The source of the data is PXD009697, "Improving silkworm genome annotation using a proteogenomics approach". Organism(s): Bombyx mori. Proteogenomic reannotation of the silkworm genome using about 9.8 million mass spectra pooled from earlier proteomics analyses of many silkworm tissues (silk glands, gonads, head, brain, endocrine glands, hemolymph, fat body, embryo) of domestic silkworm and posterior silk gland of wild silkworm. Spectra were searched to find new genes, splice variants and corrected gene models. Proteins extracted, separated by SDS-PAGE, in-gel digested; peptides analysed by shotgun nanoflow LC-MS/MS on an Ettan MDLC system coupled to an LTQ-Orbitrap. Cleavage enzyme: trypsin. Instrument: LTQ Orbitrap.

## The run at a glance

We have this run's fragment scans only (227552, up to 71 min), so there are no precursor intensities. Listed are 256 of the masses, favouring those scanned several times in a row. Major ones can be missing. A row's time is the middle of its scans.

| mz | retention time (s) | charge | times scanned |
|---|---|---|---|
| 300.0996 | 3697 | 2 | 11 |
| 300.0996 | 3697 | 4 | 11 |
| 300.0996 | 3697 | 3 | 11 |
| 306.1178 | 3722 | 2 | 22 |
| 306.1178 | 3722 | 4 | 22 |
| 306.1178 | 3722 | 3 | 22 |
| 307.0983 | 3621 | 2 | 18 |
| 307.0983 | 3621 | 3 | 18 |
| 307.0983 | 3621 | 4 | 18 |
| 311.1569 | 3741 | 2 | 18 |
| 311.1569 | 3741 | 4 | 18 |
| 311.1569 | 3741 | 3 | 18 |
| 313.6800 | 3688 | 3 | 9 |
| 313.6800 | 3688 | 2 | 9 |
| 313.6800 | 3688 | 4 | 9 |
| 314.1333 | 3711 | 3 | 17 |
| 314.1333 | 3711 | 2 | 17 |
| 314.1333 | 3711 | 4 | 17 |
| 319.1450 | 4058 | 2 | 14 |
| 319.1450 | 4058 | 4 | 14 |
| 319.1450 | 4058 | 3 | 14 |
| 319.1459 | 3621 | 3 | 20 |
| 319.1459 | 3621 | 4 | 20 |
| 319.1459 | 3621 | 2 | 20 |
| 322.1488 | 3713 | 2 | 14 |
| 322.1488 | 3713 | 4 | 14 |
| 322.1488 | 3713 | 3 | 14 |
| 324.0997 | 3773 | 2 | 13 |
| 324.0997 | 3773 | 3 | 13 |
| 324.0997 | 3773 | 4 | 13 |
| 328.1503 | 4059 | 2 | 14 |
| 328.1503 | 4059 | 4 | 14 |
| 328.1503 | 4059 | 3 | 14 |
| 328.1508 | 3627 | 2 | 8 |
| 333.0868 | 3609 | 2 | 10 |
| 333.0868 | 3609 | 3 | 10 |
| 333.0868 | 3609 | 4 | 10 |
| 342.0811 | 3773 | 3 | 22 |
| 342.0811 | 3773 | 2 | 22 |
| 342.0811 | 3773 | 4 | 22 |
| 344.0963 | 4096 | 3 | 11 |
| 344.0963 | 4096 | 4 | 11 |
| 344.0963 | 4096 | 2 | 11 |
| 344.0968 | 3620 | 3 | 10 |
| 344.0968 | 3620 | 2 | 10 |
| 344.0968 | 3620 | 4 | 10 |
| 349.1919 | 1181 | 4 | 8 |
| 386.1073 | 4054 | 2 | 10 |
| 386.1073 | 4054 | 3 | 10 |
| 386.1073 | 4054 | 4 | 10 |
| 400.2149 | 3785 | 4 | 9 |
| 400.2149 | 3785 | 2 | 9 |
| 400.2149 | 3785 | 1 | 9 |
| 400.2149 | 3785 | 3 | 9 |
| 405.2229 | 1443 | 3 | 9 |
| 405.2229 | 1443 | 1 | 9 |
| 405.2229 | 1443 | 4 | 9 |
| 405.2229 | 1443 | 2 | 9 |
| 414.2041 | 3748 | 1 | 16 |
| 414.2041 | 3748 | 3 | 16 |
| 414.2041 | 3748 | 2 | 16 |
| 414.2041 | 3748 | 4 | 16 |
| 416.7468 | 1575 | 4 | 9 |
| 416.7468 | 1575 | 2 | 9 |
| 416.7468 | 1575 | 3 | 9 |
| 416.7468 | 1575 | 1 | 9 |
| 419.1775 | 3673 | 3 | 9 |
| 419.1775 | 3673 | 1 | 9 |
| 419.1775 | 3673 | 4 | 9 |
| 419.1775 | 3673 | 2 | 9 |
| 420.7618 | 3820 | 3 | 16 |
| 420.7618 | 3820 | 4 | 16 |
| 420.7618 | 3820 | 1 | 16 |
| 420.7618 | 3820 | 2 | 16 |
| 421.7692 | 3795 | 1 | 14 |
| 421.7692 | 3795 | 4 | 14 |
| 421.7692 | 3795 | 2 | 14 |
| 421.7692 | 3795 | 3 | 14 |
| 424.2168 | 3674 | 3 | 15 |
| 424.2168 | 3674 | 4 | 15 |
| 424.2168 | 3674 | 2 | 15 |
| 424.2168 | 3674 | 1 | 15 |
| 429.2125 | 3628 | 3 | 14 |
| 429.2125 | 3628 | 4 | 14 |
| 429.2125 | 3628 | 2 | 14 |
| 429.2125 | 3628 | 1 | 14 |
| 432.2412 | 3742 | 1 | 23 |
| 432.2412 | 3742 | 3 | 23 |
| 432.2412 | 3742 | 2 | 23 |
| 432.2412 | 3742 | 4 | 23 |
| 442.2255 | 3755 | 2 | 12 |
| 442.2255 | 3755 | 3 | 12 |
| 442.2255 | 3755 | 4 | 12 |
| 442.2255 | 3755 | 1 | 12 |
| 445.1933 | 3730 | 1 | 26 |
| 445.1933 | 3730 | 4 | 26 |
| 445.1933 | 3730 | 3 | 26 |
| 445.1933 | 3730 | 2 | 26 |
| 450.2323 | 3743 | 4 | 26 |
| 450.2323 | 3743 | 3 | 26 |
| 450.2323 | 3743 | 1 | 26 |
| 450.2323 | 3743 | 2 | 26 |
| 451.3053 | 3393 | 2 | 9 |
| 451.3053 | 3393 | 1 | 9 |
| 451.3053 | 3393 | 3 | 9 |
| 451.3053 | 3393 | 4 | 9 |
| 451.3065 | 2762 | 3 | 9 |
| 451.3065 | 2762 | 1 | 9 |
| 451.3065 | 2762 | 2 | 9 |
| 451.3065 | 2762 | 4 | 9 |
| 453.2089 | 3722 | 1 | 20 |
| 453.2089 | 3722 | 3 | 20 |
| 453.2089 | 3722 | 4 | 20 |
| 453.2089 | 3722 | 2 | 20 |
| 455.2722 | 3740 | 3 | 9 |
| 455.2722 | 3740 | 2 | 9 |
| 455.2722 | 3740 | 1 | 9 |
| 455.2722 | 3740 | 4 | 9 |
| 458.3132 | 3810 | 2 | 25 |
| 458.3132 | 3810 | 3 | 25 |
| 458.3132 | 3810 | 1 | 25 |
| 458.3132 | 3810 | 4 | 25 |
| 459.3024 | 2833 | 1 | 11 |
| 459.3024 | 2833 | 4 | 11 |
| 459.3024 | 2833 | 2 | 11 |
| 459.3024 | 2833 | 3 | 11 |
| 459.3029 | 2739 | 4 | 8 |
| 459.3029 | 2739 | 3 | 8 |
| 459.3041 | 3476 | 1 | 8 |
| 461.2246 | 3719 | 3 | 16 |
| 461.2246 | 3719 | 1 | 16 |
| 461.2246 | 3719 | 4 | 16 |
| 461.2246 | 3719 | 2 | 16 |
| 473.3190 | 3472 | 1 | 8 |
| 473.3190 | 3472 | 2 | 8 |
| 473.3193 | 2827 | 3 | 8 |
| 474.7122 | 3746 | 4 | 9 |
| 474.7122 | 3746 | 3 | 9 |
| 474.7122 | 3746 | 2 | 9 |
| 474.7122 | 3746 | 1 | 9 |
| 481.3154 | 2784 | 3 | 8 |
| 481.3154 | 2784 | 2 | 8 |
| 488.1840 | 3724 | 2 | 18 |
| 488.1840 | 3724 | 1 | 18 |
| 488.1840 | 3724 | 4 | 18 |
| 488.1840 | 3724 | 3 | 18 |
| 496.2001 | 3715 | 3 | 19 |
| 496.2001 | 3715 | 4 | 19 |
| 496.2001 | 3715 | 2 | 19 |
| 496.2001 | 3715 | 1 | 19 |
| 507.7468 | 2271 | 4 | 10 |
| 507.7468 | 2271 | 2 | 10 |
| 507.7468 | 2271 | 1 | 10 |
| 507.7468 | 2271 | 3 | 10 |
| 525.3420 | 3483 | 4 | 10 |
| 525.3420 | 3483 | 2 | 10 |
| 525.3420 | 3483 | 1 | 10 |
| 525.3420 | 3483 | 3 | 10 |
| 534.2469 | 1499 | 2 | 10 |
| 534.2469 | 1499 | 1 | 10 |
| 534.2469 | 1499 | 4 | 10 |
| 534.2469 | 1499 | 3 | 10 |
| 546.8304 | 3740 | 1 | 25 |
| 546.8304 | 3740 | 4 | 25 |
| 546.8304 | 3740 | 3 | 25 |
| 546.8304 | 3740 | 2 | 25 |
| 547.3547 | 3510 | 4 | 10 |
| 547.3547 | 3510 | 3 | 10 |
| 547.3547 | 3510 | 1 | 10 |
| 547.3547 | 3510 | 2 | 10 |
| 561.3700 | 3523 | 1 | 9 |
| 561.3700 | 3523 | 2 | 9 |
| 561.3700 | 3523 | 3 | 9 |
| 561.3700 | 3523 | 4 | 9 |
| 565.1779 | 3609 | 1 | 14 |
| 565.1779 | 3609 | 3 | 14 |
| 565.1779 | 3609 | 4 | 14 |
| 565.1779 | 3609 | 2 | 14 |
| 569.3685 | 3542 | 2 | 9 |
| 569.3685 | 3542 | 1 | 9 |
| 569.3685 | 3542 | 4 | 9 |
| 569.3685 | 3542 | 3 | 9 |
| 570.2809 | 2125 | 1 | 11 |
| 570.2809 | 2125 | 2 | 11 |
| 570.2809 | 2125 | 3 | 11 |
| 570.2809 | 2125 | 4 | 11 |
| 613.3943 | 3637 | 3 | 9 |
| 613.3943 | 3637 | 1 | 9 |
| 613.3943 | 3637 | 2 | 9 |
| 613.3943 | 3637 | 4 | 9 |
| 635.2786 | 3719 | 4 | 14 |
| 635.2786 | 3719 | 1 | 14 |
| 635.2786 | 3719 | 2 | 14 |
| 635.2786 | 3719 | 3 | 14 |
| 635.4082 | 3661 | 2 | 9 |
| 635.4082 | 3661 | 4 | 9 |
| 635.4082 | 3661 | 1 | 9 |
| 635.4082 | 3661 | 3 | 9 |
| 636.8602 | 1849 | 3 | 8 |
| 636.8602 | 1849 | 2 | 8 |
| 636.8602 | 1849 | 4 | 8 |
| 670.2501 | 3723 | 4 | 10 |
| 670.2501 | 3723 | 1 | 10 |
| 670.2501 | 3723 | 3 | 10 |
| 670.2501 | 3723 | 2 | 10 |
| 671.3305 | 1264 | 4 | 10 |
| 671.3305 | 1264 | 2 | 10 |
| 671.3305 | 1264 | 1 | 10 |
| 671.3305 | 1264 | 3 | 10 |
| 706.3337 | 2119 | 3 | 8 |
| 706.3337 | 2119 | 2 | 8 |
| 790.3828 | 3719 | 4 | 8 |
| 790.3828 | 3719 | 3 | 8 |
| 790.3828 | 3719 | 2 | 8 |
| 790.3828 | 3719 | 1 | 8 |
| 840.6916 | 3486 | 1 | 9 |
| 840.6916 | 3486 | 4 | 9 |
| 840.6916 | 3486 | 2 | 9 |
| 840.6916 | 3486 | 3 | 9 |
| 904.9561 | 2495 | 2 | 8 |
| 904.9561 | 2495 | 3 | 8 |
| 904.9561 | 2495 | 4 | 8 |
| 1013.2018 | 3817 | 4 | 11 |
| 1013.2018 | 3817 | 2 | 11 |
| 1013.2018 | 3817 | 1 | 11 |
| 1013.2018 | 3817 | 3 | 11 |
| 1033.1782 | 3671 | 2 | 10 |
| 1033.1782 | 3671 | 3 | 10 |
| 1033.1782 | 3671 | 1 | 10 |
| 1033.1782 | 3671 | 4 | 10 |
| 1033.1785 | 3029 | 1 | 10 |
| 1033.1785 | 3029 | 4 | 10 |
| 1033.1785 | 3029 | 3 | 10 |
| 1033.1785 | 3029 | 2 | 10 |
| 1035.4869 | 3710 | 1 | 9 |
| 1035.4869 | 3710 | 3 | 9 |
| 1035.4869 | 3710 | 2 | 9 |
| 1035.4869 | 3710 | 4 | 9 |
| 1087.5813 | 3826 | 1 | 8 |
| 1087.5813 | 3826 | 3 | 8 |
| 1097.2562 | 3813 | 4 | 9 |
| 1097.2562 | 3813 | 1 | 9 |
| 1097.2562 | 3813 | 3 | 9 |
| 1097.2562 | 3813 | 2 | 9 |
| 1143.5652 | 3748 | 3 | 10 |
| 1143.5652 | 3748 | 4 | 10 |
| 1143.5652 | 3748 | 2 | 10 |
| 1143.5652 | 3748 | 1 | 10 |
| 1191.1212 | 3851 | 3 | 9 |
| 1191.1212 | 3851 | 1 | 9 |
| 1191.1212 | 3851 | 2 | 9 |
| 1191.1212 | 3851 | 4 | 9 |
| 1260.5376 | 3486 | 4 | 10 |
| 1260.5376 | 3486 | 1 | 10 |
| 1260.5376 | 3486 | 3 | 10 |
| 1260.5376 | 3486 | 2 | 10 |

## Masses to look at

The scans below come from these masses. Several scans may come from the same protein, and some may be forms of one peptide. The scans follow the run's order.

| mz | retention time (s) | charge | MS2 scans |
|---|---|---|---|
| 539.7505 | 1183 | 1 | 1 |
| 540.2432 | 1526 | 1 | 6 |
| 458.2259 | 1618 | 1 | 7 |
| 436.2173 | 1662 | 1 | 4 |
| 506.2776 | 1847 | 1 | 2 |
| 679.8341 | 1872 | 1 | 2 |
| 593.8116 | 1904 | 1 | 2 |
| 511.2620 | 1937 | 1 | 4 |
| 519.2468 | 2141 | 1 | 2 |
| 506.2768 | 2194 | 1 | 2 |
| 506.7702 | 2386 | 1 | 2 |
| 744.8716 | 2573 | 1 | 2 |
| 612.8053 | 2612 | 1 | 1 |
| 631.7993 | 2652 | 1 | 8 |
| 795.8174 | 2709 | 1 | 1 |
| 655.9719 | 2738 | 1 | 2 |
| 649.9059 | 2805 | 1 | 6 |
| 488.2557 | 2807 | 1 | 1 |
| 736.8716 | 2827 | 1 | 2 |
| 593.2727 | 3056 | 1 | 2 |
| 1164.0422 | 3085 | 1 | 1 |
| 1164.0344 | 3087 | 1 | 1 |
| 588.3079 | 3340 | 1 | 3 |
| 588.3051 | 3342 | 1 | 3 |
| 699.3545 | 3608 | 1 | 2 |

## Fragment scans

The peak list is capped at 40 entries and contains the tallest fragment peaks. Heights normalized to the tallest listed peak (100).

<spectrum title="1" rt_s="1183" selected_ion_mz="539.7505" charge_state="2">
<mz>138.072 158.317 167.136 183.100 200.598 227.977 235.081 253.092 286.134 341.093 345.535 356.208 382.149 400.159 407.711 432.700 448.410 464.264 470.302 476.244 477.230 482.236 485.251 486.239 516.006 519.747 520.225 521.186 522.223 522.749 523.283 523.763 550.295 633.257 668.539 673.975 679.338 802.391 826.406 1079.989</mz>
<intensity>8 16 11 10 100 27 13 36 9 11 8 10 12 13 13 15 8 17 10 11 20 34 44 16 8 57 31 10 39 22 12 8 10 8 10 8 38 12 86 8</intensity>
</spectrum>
Best candidate: DHFEAFGQK, probability 99%
Peak annotations: [(235.081, "b2-H2O"), (253.092, "b2"), (382.149, "b3-H2O"), (400.159, "b3"), (482.236, "y8++"), (550.295, "y5"), (679.338, "y6"), (826.406, "y7")]

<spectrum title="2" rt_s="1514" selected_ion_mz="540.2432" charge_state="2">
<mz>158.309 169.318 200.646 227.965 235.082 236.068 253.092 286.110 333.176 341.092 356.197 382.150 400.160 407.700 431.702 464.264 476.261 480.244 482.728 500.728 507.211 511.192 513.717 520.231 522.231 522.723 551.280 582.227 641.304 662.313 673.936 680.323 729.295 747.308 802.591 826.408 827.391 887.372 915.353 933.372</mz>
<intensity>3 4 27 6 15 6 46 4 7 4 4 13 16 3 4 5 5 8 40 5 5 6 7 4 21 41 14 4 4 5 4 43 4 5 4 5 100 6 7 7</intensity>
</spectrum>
Against scan 1, the neutral mass is about 0.99 Da heavier. Recurring here: scan 1's b2 and b3. Shifted by that mass, divided by the ion's charge: that scan's y5 to 551.280, y6 to 680.323, y7 to 827.391, y8++ to 482.728.
Best candidate: DHFEAFGQ(+0.98)K, probability 98%
Peak annotations: [(235.082, "b2-H2O"), (253.092, "b2"), (333.176, "y3"), (382.150, "b3-H2O"), (400.160, "b3"), (480.244, "y4"), (482.728, "y8++"), (511.192, "b4-H2O"), (551.280, "y5"), (582.227, "b5-H2O"), (662.313, "y6-H2O"), (680.323, "y6"), (729.295, "b6-H2O"), (747.308, "b6"), (827.391, "y7"), (915.353, "b8-H2O"), (933.372, "b8")]

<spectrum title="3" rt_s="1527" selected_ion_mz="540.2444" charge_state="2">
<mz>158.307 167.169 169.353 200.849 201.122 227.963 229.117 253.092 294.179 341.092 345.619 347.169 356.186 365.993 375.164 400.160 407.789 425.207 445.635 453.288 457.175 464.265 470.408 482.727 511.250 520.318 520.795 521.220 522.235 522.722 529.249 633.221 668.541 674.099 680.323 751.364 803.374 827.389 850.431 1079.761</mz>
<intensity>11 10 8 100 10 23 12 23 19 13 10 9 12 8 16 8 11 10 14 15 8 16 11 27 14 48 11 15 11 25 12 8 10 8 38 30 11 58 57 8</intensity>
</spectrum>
Best candidate: DHFEAFGQ(+0.98)K, probability 45%
Peak annotations: [(253.092, "b2"), (400.160, "b3"), (482.727, "y8++"), (680.323, "y6"), (827.389, "y7")]

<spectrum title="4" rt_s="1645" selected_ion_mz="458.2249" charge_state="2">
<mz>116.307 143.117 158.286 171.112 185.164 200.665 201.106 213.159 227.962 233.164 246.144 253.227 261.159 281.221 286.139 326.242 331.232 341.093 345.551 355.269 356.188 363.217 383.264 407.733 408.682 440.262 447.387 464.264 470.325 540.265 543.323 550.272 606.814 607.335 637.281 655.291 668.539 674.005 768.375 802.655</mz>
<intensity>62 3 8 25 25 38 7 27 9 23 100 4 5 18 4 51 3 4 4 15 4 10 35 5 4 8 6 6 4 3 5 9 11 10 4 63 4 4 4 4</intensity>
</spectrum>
Best candidate: FLDTYEK, probability 50%
Peak annotations: [(233.164, "a2"), (261.159, "b2"), (540.265, "y4"), (637.281, "y5-H2O"), (655.291, "y5"), (768.375, "y6")]

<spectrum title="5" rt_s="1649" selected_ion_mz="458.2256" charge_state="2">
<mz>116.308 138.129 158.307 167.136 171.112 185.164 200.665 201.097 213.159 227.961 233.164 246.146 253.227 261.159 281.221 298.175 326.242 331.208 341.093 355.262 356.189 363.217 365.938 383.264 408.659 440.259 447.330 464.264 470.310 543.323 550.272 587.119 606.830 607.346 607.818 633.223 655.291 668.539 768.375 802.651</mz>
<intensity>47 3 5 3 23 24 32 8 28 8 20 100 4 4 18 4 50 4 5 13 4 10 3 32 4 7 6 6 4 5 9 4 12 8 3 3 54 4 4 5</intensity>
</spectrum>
Best candidate: no reliable match

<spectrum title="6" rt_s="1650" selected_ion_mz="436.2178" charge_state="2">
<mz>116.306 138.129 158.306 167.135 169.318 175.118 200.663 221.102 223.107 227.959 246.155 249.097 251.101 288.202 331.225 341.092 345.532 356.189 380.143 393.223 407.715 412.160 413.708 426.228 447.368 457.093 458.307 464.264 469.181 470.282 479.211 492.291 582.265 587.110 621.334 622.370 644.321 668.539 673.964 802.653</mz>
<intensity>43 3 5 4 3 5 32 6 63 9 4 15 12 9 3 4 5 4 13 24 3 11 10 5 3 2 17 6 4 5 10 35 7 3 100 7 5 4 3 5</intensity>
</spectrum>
Best candidate: SYEVFAR, probability 98%
Peak annotations: [(175.118, "y1"), (223.107, "a2"), (246.155, "y2"), (251.101, "b2"), (380.143, "b3"), (393.223, "y3"), (479.211, "b4"), (492.291, "y4"), (621.334, "y5")]

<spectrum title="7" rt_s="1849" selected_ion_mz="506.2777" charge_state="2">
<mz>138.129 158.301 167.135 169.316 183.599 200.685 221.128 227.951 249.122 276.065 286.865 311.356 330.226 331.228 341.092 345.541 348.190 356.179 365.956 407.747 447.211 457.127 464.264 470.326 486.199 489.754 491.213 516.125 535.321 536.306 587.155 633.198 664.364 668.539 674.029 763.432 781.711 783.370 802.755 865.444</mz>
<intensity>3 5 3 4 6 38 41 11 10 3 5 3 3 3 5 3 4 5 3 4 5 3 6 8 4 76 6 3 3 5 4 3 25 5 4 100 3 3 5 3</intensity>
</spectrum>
Best candidate: TFVQ(+0.98)FLQK, probability 50% / TFVQFLQ(+0.98)K, probability 40%
The site of the modification is ambiguous.
Peak annotations, assuming the first: [(221.128, "a2"), (249.122, "b2"), (348.190, "b3"), (535.321, "y4"), (664.364, "y5"), (763.432, "y6"), (865.444, "b7")]

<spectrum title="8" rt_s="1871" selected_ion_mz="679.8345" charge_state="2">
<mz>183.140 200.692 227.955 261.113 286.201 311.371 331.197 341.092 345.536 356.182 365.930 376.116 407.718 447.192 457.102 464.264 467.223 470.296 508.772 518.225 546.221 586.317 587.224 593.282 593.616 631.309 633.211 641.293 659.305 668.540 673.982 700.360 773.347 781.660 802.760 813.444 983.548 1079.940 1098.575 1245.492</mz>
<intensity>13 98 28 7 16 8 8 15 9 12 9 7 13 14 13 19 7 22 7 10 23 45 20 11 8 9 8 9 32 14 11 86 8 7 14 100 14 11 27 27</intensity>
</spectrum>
Best candidate: MQ(+0.98)DGLINPEAAAK, probability 85%
Peak annotations: [(376.116, "b3"), (518.225, "a5"), (546.221, "b5"), (586.317, "y6"), (631.309, "a6"), (641.293, "b6-H2O"), (659.305, "b6"), (700.360, "y7"), (773.347, "b7"), (813.444, "y8"), (983.548, "y10"), (1098.575, "y11")]

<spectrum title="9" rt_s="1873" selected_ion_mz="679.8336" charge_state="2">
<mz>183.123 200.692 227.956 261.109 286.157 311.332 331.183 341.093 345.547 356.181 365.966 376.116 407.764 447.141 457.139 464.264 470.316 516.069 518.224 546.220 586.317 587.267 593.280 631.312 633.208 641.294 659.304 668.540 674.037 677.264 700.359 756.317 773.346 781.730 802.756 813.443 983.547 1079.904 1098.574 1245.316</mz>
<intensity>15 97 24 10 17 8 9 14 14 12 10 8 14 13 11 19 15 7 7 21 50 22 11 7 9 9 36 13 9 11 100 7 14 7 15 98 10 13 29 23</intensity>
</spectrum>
Same precursor as scan 8 and at about the same time. Shared peaks include scan 8's b5, b6, b7, y6, y7, y8, y10 and y11.
Best candidate: MQ(+0.98)DGLINPEAAAK, probability 85%
Peak annotations: [(376.116, "b3"), (518.224, "a5"), (546.220, "b5"), (586.317, "y6"), (631.312, "a6"), (641.294, "b6-H2O"), (659.304, "b6"), (700.359, "y7"), (756.317, "b7-NH3"), (773.346, "b7"), (813.443, "y8"), (983.547, "y10"), (1098.574, "y11")]

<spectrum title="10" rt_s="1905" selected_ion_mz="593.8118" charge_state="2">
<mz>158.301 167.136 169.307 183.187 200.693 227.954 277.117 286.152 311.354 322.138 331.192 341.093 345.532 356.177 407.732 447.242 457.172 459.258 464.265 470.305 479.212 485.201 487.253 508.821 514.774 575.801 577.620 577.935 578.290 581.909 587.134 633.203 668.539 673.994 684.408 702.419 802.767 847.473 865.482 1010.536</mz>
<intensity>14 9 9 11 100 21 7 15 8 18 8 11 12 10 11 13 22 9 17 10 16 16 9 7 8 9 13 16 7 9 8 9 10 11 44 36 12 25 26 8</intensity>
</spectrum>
Best candidate: TGYYPLMLTK, probability 55%
Peak annotations: [(322.138, "b3"), (459.258, "internal LMLT"), (485.201, "b4"), (514.774, "y8++"), (684.408, "y6-H2O"), (702.419, "y6"), (847.473, "y7-H2O"), (865.482, "y7"), (1010.536, "y8-H2O")]

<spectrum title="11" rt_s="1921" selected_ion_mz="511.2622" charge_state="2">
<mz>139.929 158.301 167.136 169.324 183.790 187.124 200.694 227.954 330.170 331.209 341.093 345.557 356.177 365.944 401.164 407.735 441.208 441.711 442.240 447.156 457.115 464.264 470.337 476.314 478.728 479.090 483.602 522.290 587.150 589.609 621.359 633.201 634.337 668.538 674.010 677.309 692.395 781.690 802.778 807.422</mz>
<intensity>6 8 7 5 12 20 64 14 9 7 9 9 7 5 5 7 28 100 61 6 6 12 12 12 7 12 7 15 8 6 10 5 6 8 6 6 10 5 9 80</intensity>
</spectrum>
Best candidate: N(+0.98)VDAVFVEK, probability 98%
Peak annotations: [(401.164, "b4"), (522.290, "y4"), (621.359, "y5"), (692.395, "y6"), (807.422, "y7")]

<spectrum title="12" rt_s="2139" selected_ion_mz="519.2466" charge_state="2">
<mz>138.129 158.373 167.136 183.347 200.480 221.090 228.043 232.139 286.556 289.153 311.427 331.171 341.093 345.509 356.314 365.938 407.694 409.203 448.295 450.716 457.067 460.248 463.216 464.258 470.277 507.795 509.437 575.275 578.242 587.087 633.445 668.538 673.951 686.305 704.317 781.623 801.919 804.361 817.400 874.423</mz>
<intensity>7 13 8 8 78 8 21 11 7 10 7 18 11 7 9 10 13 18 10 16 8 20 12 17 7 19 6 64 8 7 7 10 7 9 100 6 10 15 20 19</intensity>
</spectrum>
Best candidate: YGIEDQ(+0.98)VGR, probability 95%
Peak annotations: [(221.090, "b2"), (232.139, "y2"), (409.203, "y7++"), (460.248, "y4"), (463.216, "b4"), (575.275, "y5"), (578.242, "b5"), (686.305, "y6-H2O"), (704.317, "y6"), (817.400, "y7"), (874.423, "y8")]

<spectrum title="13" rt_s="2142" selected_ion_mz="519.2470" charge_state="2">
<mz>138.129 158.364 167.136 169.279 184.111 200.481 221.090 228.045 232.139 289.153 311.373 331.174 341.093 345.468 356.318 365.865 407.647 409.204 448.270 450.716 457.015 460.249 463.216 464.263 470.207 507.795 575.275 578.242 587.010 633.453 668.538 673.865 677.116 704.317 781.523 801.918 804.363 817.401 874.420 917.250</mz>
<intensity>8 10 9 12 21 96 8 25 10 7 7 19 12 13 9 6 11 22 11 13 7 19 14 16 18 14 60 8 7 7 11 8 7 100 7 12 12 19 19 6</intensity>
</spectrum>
The same precursor as scan 12 and at about the same time. The peaks in common include scan 12's b5, y2, y4, y5, y6, y7, y7++ and y8.
Best candidate: YGIEDQ(+0.98)VGR, probability 95%
Peak annotations: [(221.090, "b2"), (232.139, "y2"), (409.204, "y7++"), (460.249, "y4"), (463.216, "b4"), (575.275, "y5"), (578.242, "b5"), (704.317, "y6"), (817.401, "y7"), (874.420, "y8")]

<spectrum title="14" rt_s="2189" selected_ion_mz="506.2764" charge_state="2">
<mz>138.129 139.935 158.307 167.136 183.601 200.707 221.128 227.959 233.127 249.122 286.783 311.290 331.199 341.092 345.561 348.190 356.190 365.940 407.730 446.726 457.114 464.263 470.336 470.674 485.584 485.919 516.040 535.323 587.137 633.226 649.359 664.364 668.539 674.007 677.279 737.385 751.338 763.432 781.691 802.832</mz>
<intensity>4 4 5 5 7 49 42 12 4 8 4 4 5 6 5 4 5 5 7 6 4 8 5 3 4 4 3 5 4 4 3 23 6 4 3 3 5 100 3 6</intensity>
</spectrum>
Best candidate: TFVQ(+0.98)FLQK, probability 95%
Peak annotations: [(221.128, "a2"), (249.122, "b2"), (348.190, "b3"), (535.323, "y4"), (664.364, "y5"), (737.385, "b6"), (763.432, "y6")]

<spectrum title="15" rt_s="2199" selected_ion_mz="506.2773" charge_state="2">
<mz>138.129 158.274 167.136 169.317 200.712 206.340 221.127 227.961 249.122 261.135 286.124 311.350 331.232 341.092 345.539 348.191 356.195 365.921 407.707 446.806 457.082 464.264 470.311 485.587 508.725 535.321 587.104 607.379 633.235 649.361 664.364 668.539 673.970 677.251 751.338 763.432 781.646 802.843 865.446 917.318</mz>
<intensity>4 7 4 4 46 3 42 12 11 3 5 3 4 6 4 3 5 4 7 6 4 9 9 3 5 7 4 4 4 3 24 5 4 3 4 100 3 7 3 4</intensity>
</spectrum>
Same precursor as scan 14 and at about the same time. The peaks in common include scan 14's b2, b3, y4, y5 and y6.
Best candidate: TFVQ(+0.98)FLQK, probability 95%
Peak annotations: [(221.127, "a2"), (249.122, "b2"), (348.191, "b3"), (535.321, "y4"), (664.364, "y5"), (763.432, "y6"), (865.446, "b7")]

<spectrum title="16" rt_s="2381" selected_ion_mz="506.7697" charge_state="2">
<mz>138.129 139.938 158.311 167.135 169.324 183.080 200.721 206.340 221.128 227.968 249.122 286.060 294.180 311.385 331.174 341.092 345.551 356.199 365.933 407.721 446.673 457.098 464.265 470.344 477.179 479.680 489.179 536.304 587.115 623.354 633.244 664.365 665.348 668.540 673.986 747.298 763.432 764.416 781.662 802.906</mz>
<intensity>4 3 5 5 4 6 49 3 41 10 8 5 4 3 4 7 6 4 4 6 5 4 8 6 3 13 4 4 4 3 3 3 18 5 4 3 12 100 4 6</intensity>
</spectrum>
Best candidate: not identified

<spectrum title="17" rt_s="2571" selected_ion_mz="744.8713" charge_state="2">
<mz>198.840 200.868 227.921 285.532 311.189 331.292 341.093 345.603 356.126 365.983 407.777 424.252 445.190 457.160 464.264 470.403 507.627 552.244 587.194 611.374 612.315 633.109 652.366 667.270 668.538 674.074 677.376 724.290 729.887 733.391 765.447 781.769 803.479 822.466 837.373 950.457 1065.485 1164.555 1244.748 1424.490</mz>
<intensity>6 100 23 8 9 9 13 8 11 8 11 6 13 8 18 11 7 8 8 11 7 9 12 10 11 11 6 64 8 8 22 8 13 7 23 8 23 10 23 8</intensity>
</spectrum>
Best candidate: AGPVVDILGDEM(+15.99)TR, probability 99%
Peak annotations: [(424.252, "b5"), (552.244, "y4"), (652.366, "b7"), (667.270, "y5"), (724.290, "y6"), (765.447, "b8"), (822.466, "b9"), (837.373, "y7"), (950.457, "y8"), (1065.485, "y9"), (1164.555, "y10")]

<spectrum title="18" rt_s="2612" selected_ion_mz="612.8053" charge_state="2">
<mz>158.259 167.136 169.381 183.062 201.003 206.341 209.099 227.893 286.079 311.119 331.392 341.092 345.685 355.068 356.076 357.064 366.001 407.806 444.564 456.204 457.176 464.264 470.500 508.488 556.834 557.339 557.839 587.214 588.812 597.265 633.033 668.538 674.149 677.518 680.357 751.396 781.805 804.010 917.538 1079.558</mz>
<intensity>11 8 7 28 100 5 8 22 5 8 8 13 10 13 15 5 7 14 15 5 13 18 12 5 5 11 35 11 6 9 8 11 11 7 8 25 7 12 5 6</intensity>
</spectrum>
Best candidate: TGDSIAFLTN(+0.98)GK, probability 30%
Peak annotations: [(456.204, "b5-H2O"), (680.357, "y6"), (751.396, "y7")]

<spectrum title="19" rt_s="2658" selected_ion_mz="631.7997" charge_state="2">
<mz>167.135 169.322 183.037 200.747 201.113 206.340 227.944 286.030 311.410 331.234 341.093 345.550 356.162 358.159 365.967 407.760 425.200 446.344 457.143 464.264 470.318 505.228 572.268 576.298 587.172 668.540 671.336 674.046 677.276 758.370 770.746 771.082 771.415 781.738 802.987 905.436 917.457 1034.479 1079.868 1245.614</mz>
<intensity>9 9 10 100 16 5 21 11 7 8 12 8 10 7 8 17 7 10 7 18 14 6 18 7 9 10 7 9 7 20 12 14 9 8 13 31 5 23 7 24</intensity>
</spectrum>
Best candidate: N(+0.98)LEFSVFYDK, probability 98%
Peak annotations: [(358.159, "b3"), (425.200, "y3"), (505.228, "b4"), (572.268, "y4"), (671.336, "y5"), (758.370, "y6"), (905.436, "y7"), (1034.479, "y8")]

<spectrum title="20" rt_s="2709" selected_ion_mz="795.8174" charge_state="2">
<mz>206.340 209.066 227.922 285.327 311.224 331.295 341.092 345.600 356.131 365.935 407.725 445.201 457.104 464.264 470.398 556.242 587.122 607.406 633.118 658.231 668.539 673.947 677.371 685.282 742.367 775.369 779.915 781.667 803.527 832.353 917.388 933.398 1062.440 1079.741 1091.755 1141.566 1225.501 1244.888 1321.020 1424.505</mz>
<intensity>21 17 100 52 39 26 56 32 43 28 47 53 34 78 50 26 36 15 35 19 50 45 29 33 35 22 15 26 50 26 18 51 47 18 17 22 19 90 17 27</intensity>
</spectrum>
Best candidate: SDYYETFEFM(+15.99)DK, probability 99%
Peak annotations: [(556.242, "y4"), (658.231, "b5"), (685.282, "y5"), (832.353, "y6"), (933.398, "y7"), (1062.440, "y8"), (1225.501, "y9")]

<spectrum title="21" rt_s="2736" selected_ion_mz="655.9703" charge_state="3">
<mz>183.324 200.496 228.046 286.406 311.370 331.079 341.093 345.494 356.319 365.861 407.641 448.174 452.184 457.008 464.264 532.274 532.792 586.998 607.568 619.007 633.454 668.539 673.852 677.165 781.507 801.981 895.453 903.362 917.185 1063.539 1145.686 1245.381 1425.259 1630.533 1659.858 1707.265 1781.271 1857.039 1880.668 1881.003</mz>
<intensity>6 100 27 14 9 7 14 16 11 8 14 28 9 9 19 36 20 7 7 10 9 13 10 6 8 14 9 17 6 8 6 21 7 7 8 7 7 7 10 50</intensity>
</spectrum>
Best candidate: SDC[+58.0055]HGFVVPAPYEVYPK, probability 25%
Peak annotations: [(452.184, "b8++"), (532.274, "y9++"), (895.453, "y7"), (903.362, "b8"), (1063.539, "y9")]

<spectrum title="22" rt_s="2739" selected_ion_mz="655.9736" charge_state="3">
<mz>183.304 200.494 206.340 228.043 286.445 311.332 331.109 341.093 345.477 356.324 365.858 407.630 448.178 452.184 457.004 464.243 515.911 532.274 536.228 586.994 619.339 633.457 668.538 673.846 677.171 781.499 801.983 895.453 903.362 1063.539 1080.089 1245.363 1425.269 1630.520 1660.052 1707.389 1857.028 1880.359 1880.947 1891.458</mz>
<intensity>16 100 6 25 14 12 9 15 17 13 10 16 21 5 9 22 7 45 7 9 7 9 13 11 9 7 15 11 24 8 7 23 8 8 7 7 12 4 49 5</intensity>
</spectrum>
Best candidate: no peptide assigned

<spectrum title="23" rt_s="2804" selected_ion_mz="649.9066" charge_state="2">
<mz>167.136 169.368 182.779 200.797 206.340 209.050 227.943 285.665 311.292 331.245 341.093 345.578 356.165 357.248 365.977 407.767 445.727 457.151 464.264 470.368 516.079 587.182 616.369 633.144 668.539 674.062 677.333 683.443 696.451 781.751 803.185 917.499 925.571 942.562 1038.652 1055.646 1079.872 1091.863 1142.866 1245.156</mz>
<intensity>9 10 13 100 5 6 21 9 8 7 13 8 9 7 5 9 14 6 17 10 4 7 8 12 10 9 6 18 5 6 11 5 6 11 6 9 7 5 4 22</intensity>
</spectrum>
Best candidate: FLIELGAVVLPK, probability 90%
Peak annotations: [(357.248, "y3"), (616.369, "b5"), (683.443, "y7"), (925.571, "y9"), (942.562, "b9"), (1038.652, "y10"), (1055.646, "b10")]

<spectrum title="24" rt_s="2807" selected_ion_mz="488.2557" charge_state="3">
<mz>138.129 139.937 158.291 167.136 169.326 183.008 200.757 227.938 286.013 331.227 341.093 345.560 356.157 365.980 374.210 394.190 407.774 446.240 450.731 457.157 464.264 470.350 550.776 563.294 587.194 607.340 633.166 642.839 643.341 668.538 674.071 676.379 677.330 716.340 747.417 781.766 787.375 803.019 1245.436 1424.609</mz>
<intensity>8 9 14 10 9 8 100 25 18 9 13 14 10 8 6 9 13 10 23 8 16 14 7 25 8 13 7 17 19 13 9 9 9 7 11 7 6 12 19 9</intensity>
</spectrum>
Best candidate: MRDEAIALFHLF, probability 65%
Peak annotations: [(374.210, "y6++"), (394.190, "b7++"), (450.731, "b8++"), (563.294, "y4"), (676.379, "y5"), (716.340, "b6"), (747.417, "y6"), (787.375, "b7")]

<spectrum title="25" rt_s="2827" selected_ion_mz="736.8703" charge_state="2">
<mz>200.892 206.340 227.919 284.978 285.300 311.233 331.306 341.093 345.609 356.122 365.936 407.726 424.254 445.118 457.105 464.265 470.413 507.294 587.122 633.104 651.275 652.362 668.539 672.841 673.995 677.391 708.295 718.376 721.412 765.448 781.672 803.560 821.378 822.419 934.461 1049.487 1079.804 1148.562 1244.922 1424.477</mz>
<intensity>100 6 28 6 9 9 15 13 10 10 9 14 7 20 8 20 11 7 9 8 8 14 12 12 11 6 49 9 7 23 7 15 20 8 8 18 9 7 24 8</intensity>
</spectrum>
Against scan 17, this peptide measures about 16.00 Da lighter. Shared peaks include that scan's b5, b7 and b8. Shifted by that mass: that scan's y5 to 651.275, y6 to 708.295, y7 to 821.378, y8 to 934.461, y9 to 1049.487.
Best candidate: AGPVVDILGDEMTR, probability 99%
Peak annotations: [(424.254, "b5"), (651.275, "y5"), (652.362, "b7"), (672.841, "y12++"), (708.295, "y6"), (765.448, "b8"), (821.378, "y7"), (934.461, "y8"), (1049.487, "y9"), (1148.562, "y10")]

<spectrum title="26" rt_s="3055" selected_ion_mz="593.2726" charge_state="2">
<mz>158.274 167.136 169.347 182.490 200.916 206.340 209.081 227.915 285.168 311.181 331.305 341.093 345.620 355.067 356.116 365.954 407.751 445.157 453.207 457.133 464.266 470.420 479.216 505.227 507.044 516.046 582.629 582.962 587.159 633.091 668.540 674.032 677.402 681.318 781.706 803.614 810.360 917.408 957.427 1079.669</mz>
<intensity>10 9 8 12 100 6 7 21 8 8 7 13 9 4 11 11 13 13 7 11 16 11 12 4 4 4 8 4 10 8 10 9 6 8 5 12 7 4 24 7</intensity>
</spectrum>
Best candidate: DIFQ(+0.98)DIYDR, probability 70%
Peak annotations: [(453.207, "y3"), (479.216, "y7++"), (505.227, "b4"), (681.318, "y5"), (810.360, "y6"), (957.427, "y7")]

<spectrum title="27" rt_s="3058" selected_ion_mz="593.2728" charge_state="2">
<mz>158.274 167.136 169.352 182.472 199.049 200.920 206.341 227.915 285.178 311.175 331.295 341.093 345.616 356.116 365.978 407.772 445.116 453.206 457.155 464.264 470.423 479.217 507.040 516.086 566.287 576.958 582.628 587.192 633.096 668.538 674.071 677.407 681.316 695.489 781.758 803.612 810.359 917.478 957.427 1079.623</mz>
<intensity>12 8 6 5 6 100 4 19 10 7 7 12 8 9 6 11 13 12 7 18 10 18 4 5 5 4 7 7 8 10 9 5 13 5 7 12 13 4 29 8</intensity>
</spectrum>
Best candidate: DIFQ(+0.98)DIYDR, probability 99%
Peak annotations: [(453.206, "y3"), (479.217, "y7++"), (566.287, "y4"), (681.316, "y5"), (810.359, "y6"), (957.427, "y7")]

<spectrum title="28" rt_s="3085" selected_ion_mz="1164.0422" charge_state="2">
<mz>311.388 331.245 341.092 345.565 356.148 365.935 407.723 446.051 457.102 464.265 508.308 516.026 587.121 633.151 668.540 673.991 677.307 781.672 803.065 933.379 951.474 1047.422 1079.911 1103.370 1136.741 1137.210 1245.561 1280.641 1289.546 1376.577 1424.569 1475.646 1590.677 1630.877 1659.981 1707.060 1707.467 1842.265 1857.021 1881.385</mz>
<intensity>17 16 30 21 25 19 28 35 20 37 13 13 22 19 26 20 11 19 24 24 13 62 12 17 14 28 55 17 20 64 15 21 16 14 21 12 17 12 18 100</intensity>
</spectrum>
Best candidate: ILSFFQDVSQ(+0.98)LNTDDEYYK at M+1, probability 75%
Peak annotations: [(933.379, "y7"), (1047.422, "y8"), (1289.546, "y10"), (1376.577, "y11"), (1475.646, "y12"), (1590.677, "y13")]

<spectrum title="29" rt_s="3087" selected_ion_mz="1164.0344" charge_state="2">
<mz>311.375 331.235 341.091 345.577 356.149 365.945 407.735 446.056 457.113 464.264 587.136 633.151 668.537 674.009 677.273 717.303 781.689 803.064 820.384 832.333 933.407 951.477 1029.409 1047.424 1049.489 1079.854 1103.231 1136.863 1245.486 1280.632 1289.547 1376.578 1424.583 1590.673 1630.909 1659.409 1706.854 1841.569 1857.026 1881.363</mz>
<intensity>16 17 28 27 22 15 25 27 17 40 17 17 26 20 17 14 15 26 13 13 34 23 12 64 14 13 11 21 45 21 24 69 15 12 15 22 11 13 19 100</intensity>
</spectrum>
Best candidate: ILSFFQ(+0.98)DVSQ(+0.98)LNTDDEYYK, probability 65% / ILSFFQDVSQ(+0.98)LNTDDEYYK at M+1, probability 15%
Deamidation and a 13C precursor both add about 1 Da.
Peak annotations, assuming the first: [(717.303, "y5"), (832.333, "y6"), (951.477, "b8"), (1029.409, "y8-H2O"), (1047.424, "y8"), (1280.632, "b11"), (1289.547, "y10"), (1376.578, "y11"), (1590.673, "y13")]

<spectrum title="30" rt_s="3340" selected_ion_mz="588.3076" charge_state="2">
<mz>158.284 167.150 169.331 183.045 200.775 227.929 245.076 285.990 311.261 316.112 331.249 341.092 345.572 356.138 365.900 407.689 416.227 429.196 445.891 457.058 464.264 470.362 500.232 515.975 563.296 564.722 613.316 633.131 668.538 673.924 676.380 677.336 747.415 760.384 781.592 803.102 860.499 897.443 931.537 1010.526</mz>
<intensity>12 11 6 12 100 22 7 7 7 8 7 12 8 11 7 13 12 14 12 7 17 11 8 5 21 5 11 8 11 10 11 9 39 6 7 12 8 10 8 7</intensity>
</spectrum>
Best candidate: DEAIALFHLF, probability 99%
Peak annotations: [(245.076, "b2"), (316.112, "b3"), (416.227, "y3"), (429.196, "b4"), (500.232, "b5"), (563.296, "y4"), (613.316, "b6"), (676.380, "y5"), (747.415, "y6"), (760.384, "b7"), (860.499, "y7"), (897.443, "b8"), (931.537, "y8"), (1010.526, "b9")]

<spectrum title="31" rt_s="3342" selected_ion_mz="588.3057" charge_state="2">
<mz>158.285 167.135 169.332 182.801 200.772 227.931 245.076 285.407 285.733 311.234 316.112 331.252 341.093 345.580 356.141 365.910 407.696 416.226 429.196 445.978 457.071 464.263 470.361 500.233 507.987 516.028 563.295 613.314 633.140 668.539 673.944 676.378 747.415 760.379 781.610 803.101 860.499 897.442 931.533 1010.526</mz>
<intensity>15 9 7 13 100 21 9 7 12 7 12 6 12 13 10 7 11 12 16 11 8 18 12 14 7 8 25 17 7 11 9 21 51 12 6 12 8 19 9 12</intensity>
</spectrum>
Same precursor as scan 30 and at about the same time. Shared peaks include that scan's b8, b9, y3, y4, y5, y6, y7 and y8.
Best candidate: DEAIALFHLF, probability 99%
Peak annotations: [(245.076, "b2"), (316.112, "b3"), (416.226, "y3"), (429.196, "b4"), (500.233, "b5"), (563.295, "y4"), (613.314, "b6"), (676.378, "y5"), (747.415, "y6"), (760.379, "b7"), (860.499, "y7"), (897.442, "b8"), (931.533, "y8"), (1010.526, "b9")]

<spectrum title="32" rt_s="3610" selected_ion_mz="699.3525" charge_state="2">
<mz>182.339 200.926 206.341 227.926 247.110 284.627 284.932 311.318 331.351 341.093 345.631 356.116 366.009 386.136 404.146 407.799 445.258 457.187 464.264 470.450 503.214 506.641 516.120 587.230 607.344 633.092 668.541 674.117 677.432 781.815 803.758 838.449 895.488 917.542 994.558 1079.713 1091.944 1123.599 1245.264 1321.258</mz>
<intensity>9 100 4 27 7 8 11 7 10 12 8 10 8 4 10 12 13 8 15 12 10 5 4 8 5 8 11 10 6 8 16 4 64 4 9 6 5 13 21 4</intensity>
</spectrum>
Best candidate: C[+58.0055]IQ[+0.9840]VPLDLYFK, probability 50%
Peak annotations: [(247.110, "a2"), (386.136, "b3-H2O"), (404.146, "b3"), (503.214, "b4"), (895.488, "y7"), (994.558, "y8"), (1123.599, "y9")]

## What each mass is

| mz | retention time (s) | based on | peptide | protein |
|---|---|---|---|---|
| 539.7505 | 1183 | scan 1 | DHFEAFGQK | Arylphorin (Q1HPP4) |
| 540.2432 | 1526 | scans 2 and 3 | DHFEAFGQ(+0.98)K | Arylphorin (Q1HPP4) |
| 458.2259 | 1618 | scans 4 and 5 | FLDTYEK (uncertain) | Arylphorin (Q1HPP4), if the peptide is right |
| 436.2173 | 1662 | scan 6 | SYEVFAR | Arylphorin (Q1HPP4) |
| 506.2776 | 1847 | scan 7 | TFVQ(+0.98)FLQK (site uncertain) | Arylphorin (Q1HPP4) |
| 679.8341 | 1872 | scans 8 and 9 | MQ(+0.98)DGLINPEAAAK | Arylphorin (Q1HPP4) |
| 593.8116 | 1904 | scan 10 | TGYYPLMLTK (uncertain) | Arylphorin (Q1HPP4), if the peptide is right |
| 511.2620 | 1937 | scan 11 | N(+0.98)VDAVFVEK | Arylphorin (Q1HPP4) |
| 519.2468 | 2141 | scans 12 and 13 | YGIEDQ(+0.98)VGR | ald1 |
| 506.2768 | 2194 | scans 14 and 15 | TFVQ(+0.98)FLQK | Arylphorin (Q1HPP4) |
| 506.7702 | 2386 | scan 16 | unassigned | - |
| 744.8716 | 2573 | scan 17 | AGPVVDILGDEM(+15.99)TR | Isocitrate dehydrogenase [NADP] (Q2F681) |
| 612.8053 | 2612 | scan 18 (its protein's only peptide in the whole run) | TGDSIAFLTN(+0.98)GK (only a guess) | FKBP45, if the peptide is right (rests on one peptide) |
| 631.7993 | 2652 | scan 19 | N(+0.98)LEFSVFYDK | Arylphorin (Q1HPP4) |
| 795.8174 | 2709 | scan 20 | SDYYETFEFM(+15.99)DK | Isocitrate dehydrogenase [NADP] (Q2F681) |
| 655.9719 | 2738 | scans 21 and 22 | SDC[+58.0055]HGFVVPAPYEVYPK (only a guess) | Arylphorin (Q1HPP4), if the peptide is right |
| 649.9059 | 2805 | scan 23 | FLIELGAVVLPK | ald1 |
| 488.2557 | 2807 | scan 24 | MRDEAIALFHLF (uncertain) | Arylphorin (Q1HPP4), if the peptide is right |
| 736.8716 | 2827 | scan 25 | AGPVVDILGDEMTR | Isocitrate dehydrogenase [NADP] (Q2F681) |
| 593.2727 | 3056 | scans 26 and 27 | DIFQ(+0.98)DIYDR | Isocitrate dehydrogenase [NADP] (Q2F681) |
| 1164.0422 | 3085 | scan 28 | ILSFFQDVSQ(+0.98)LNTDDEYYK at M+1 (uncertain) | Arylphorin (Q1HPP4), if the peptide is right |
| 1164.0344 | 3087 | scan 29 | ILSFFQ(+0.98)DVSQ(+0.98)LNTDDEYYK (uncertain) | Arylphorin (Q1HPP4), if the peptide is right |
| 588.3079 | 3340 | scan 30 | DEAIALFHLF | Arylphorin (Q1HPP4) |
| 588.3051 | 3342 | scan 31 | DEAIALFHLF | Arylphorin (Q1HPP4) |
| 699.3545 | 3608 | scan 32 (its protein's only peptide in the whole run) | C[+58.0055]IQ[+0.9840]VPLDLYFK (only a guess) | FKBP45, if the peptide is right (rests on one peptide) |

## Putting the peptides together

- Scans 1, 2, 6, 7, 8, 9, 11, 14, 15, 19, 30 and 31: 7 peptides of Arylphorin (733005, Q1HPP4). These scans cover residues 29-37, 94-103, 106-115, 184-196, 339-355 and 389-395 of its 703 residues. Scans 3, 4, 10, 21, 24, 28 and 29 may belong here too.
- Scans 12, 13 and 23: 2 peptides of Aldo-keto reductase (ald1, H9IVS0). These scans cover residues 86-94 and 277-288 of its 340 residues.
- Scans 17, 20, 25 and 27: 3 peptides of Isocitrate dehydrogenase [NADP] (692823, Q2F681). These scans cover residues 6-19, 222-230 and 386-397 of its 408 residues. Scan 26 may belong here too.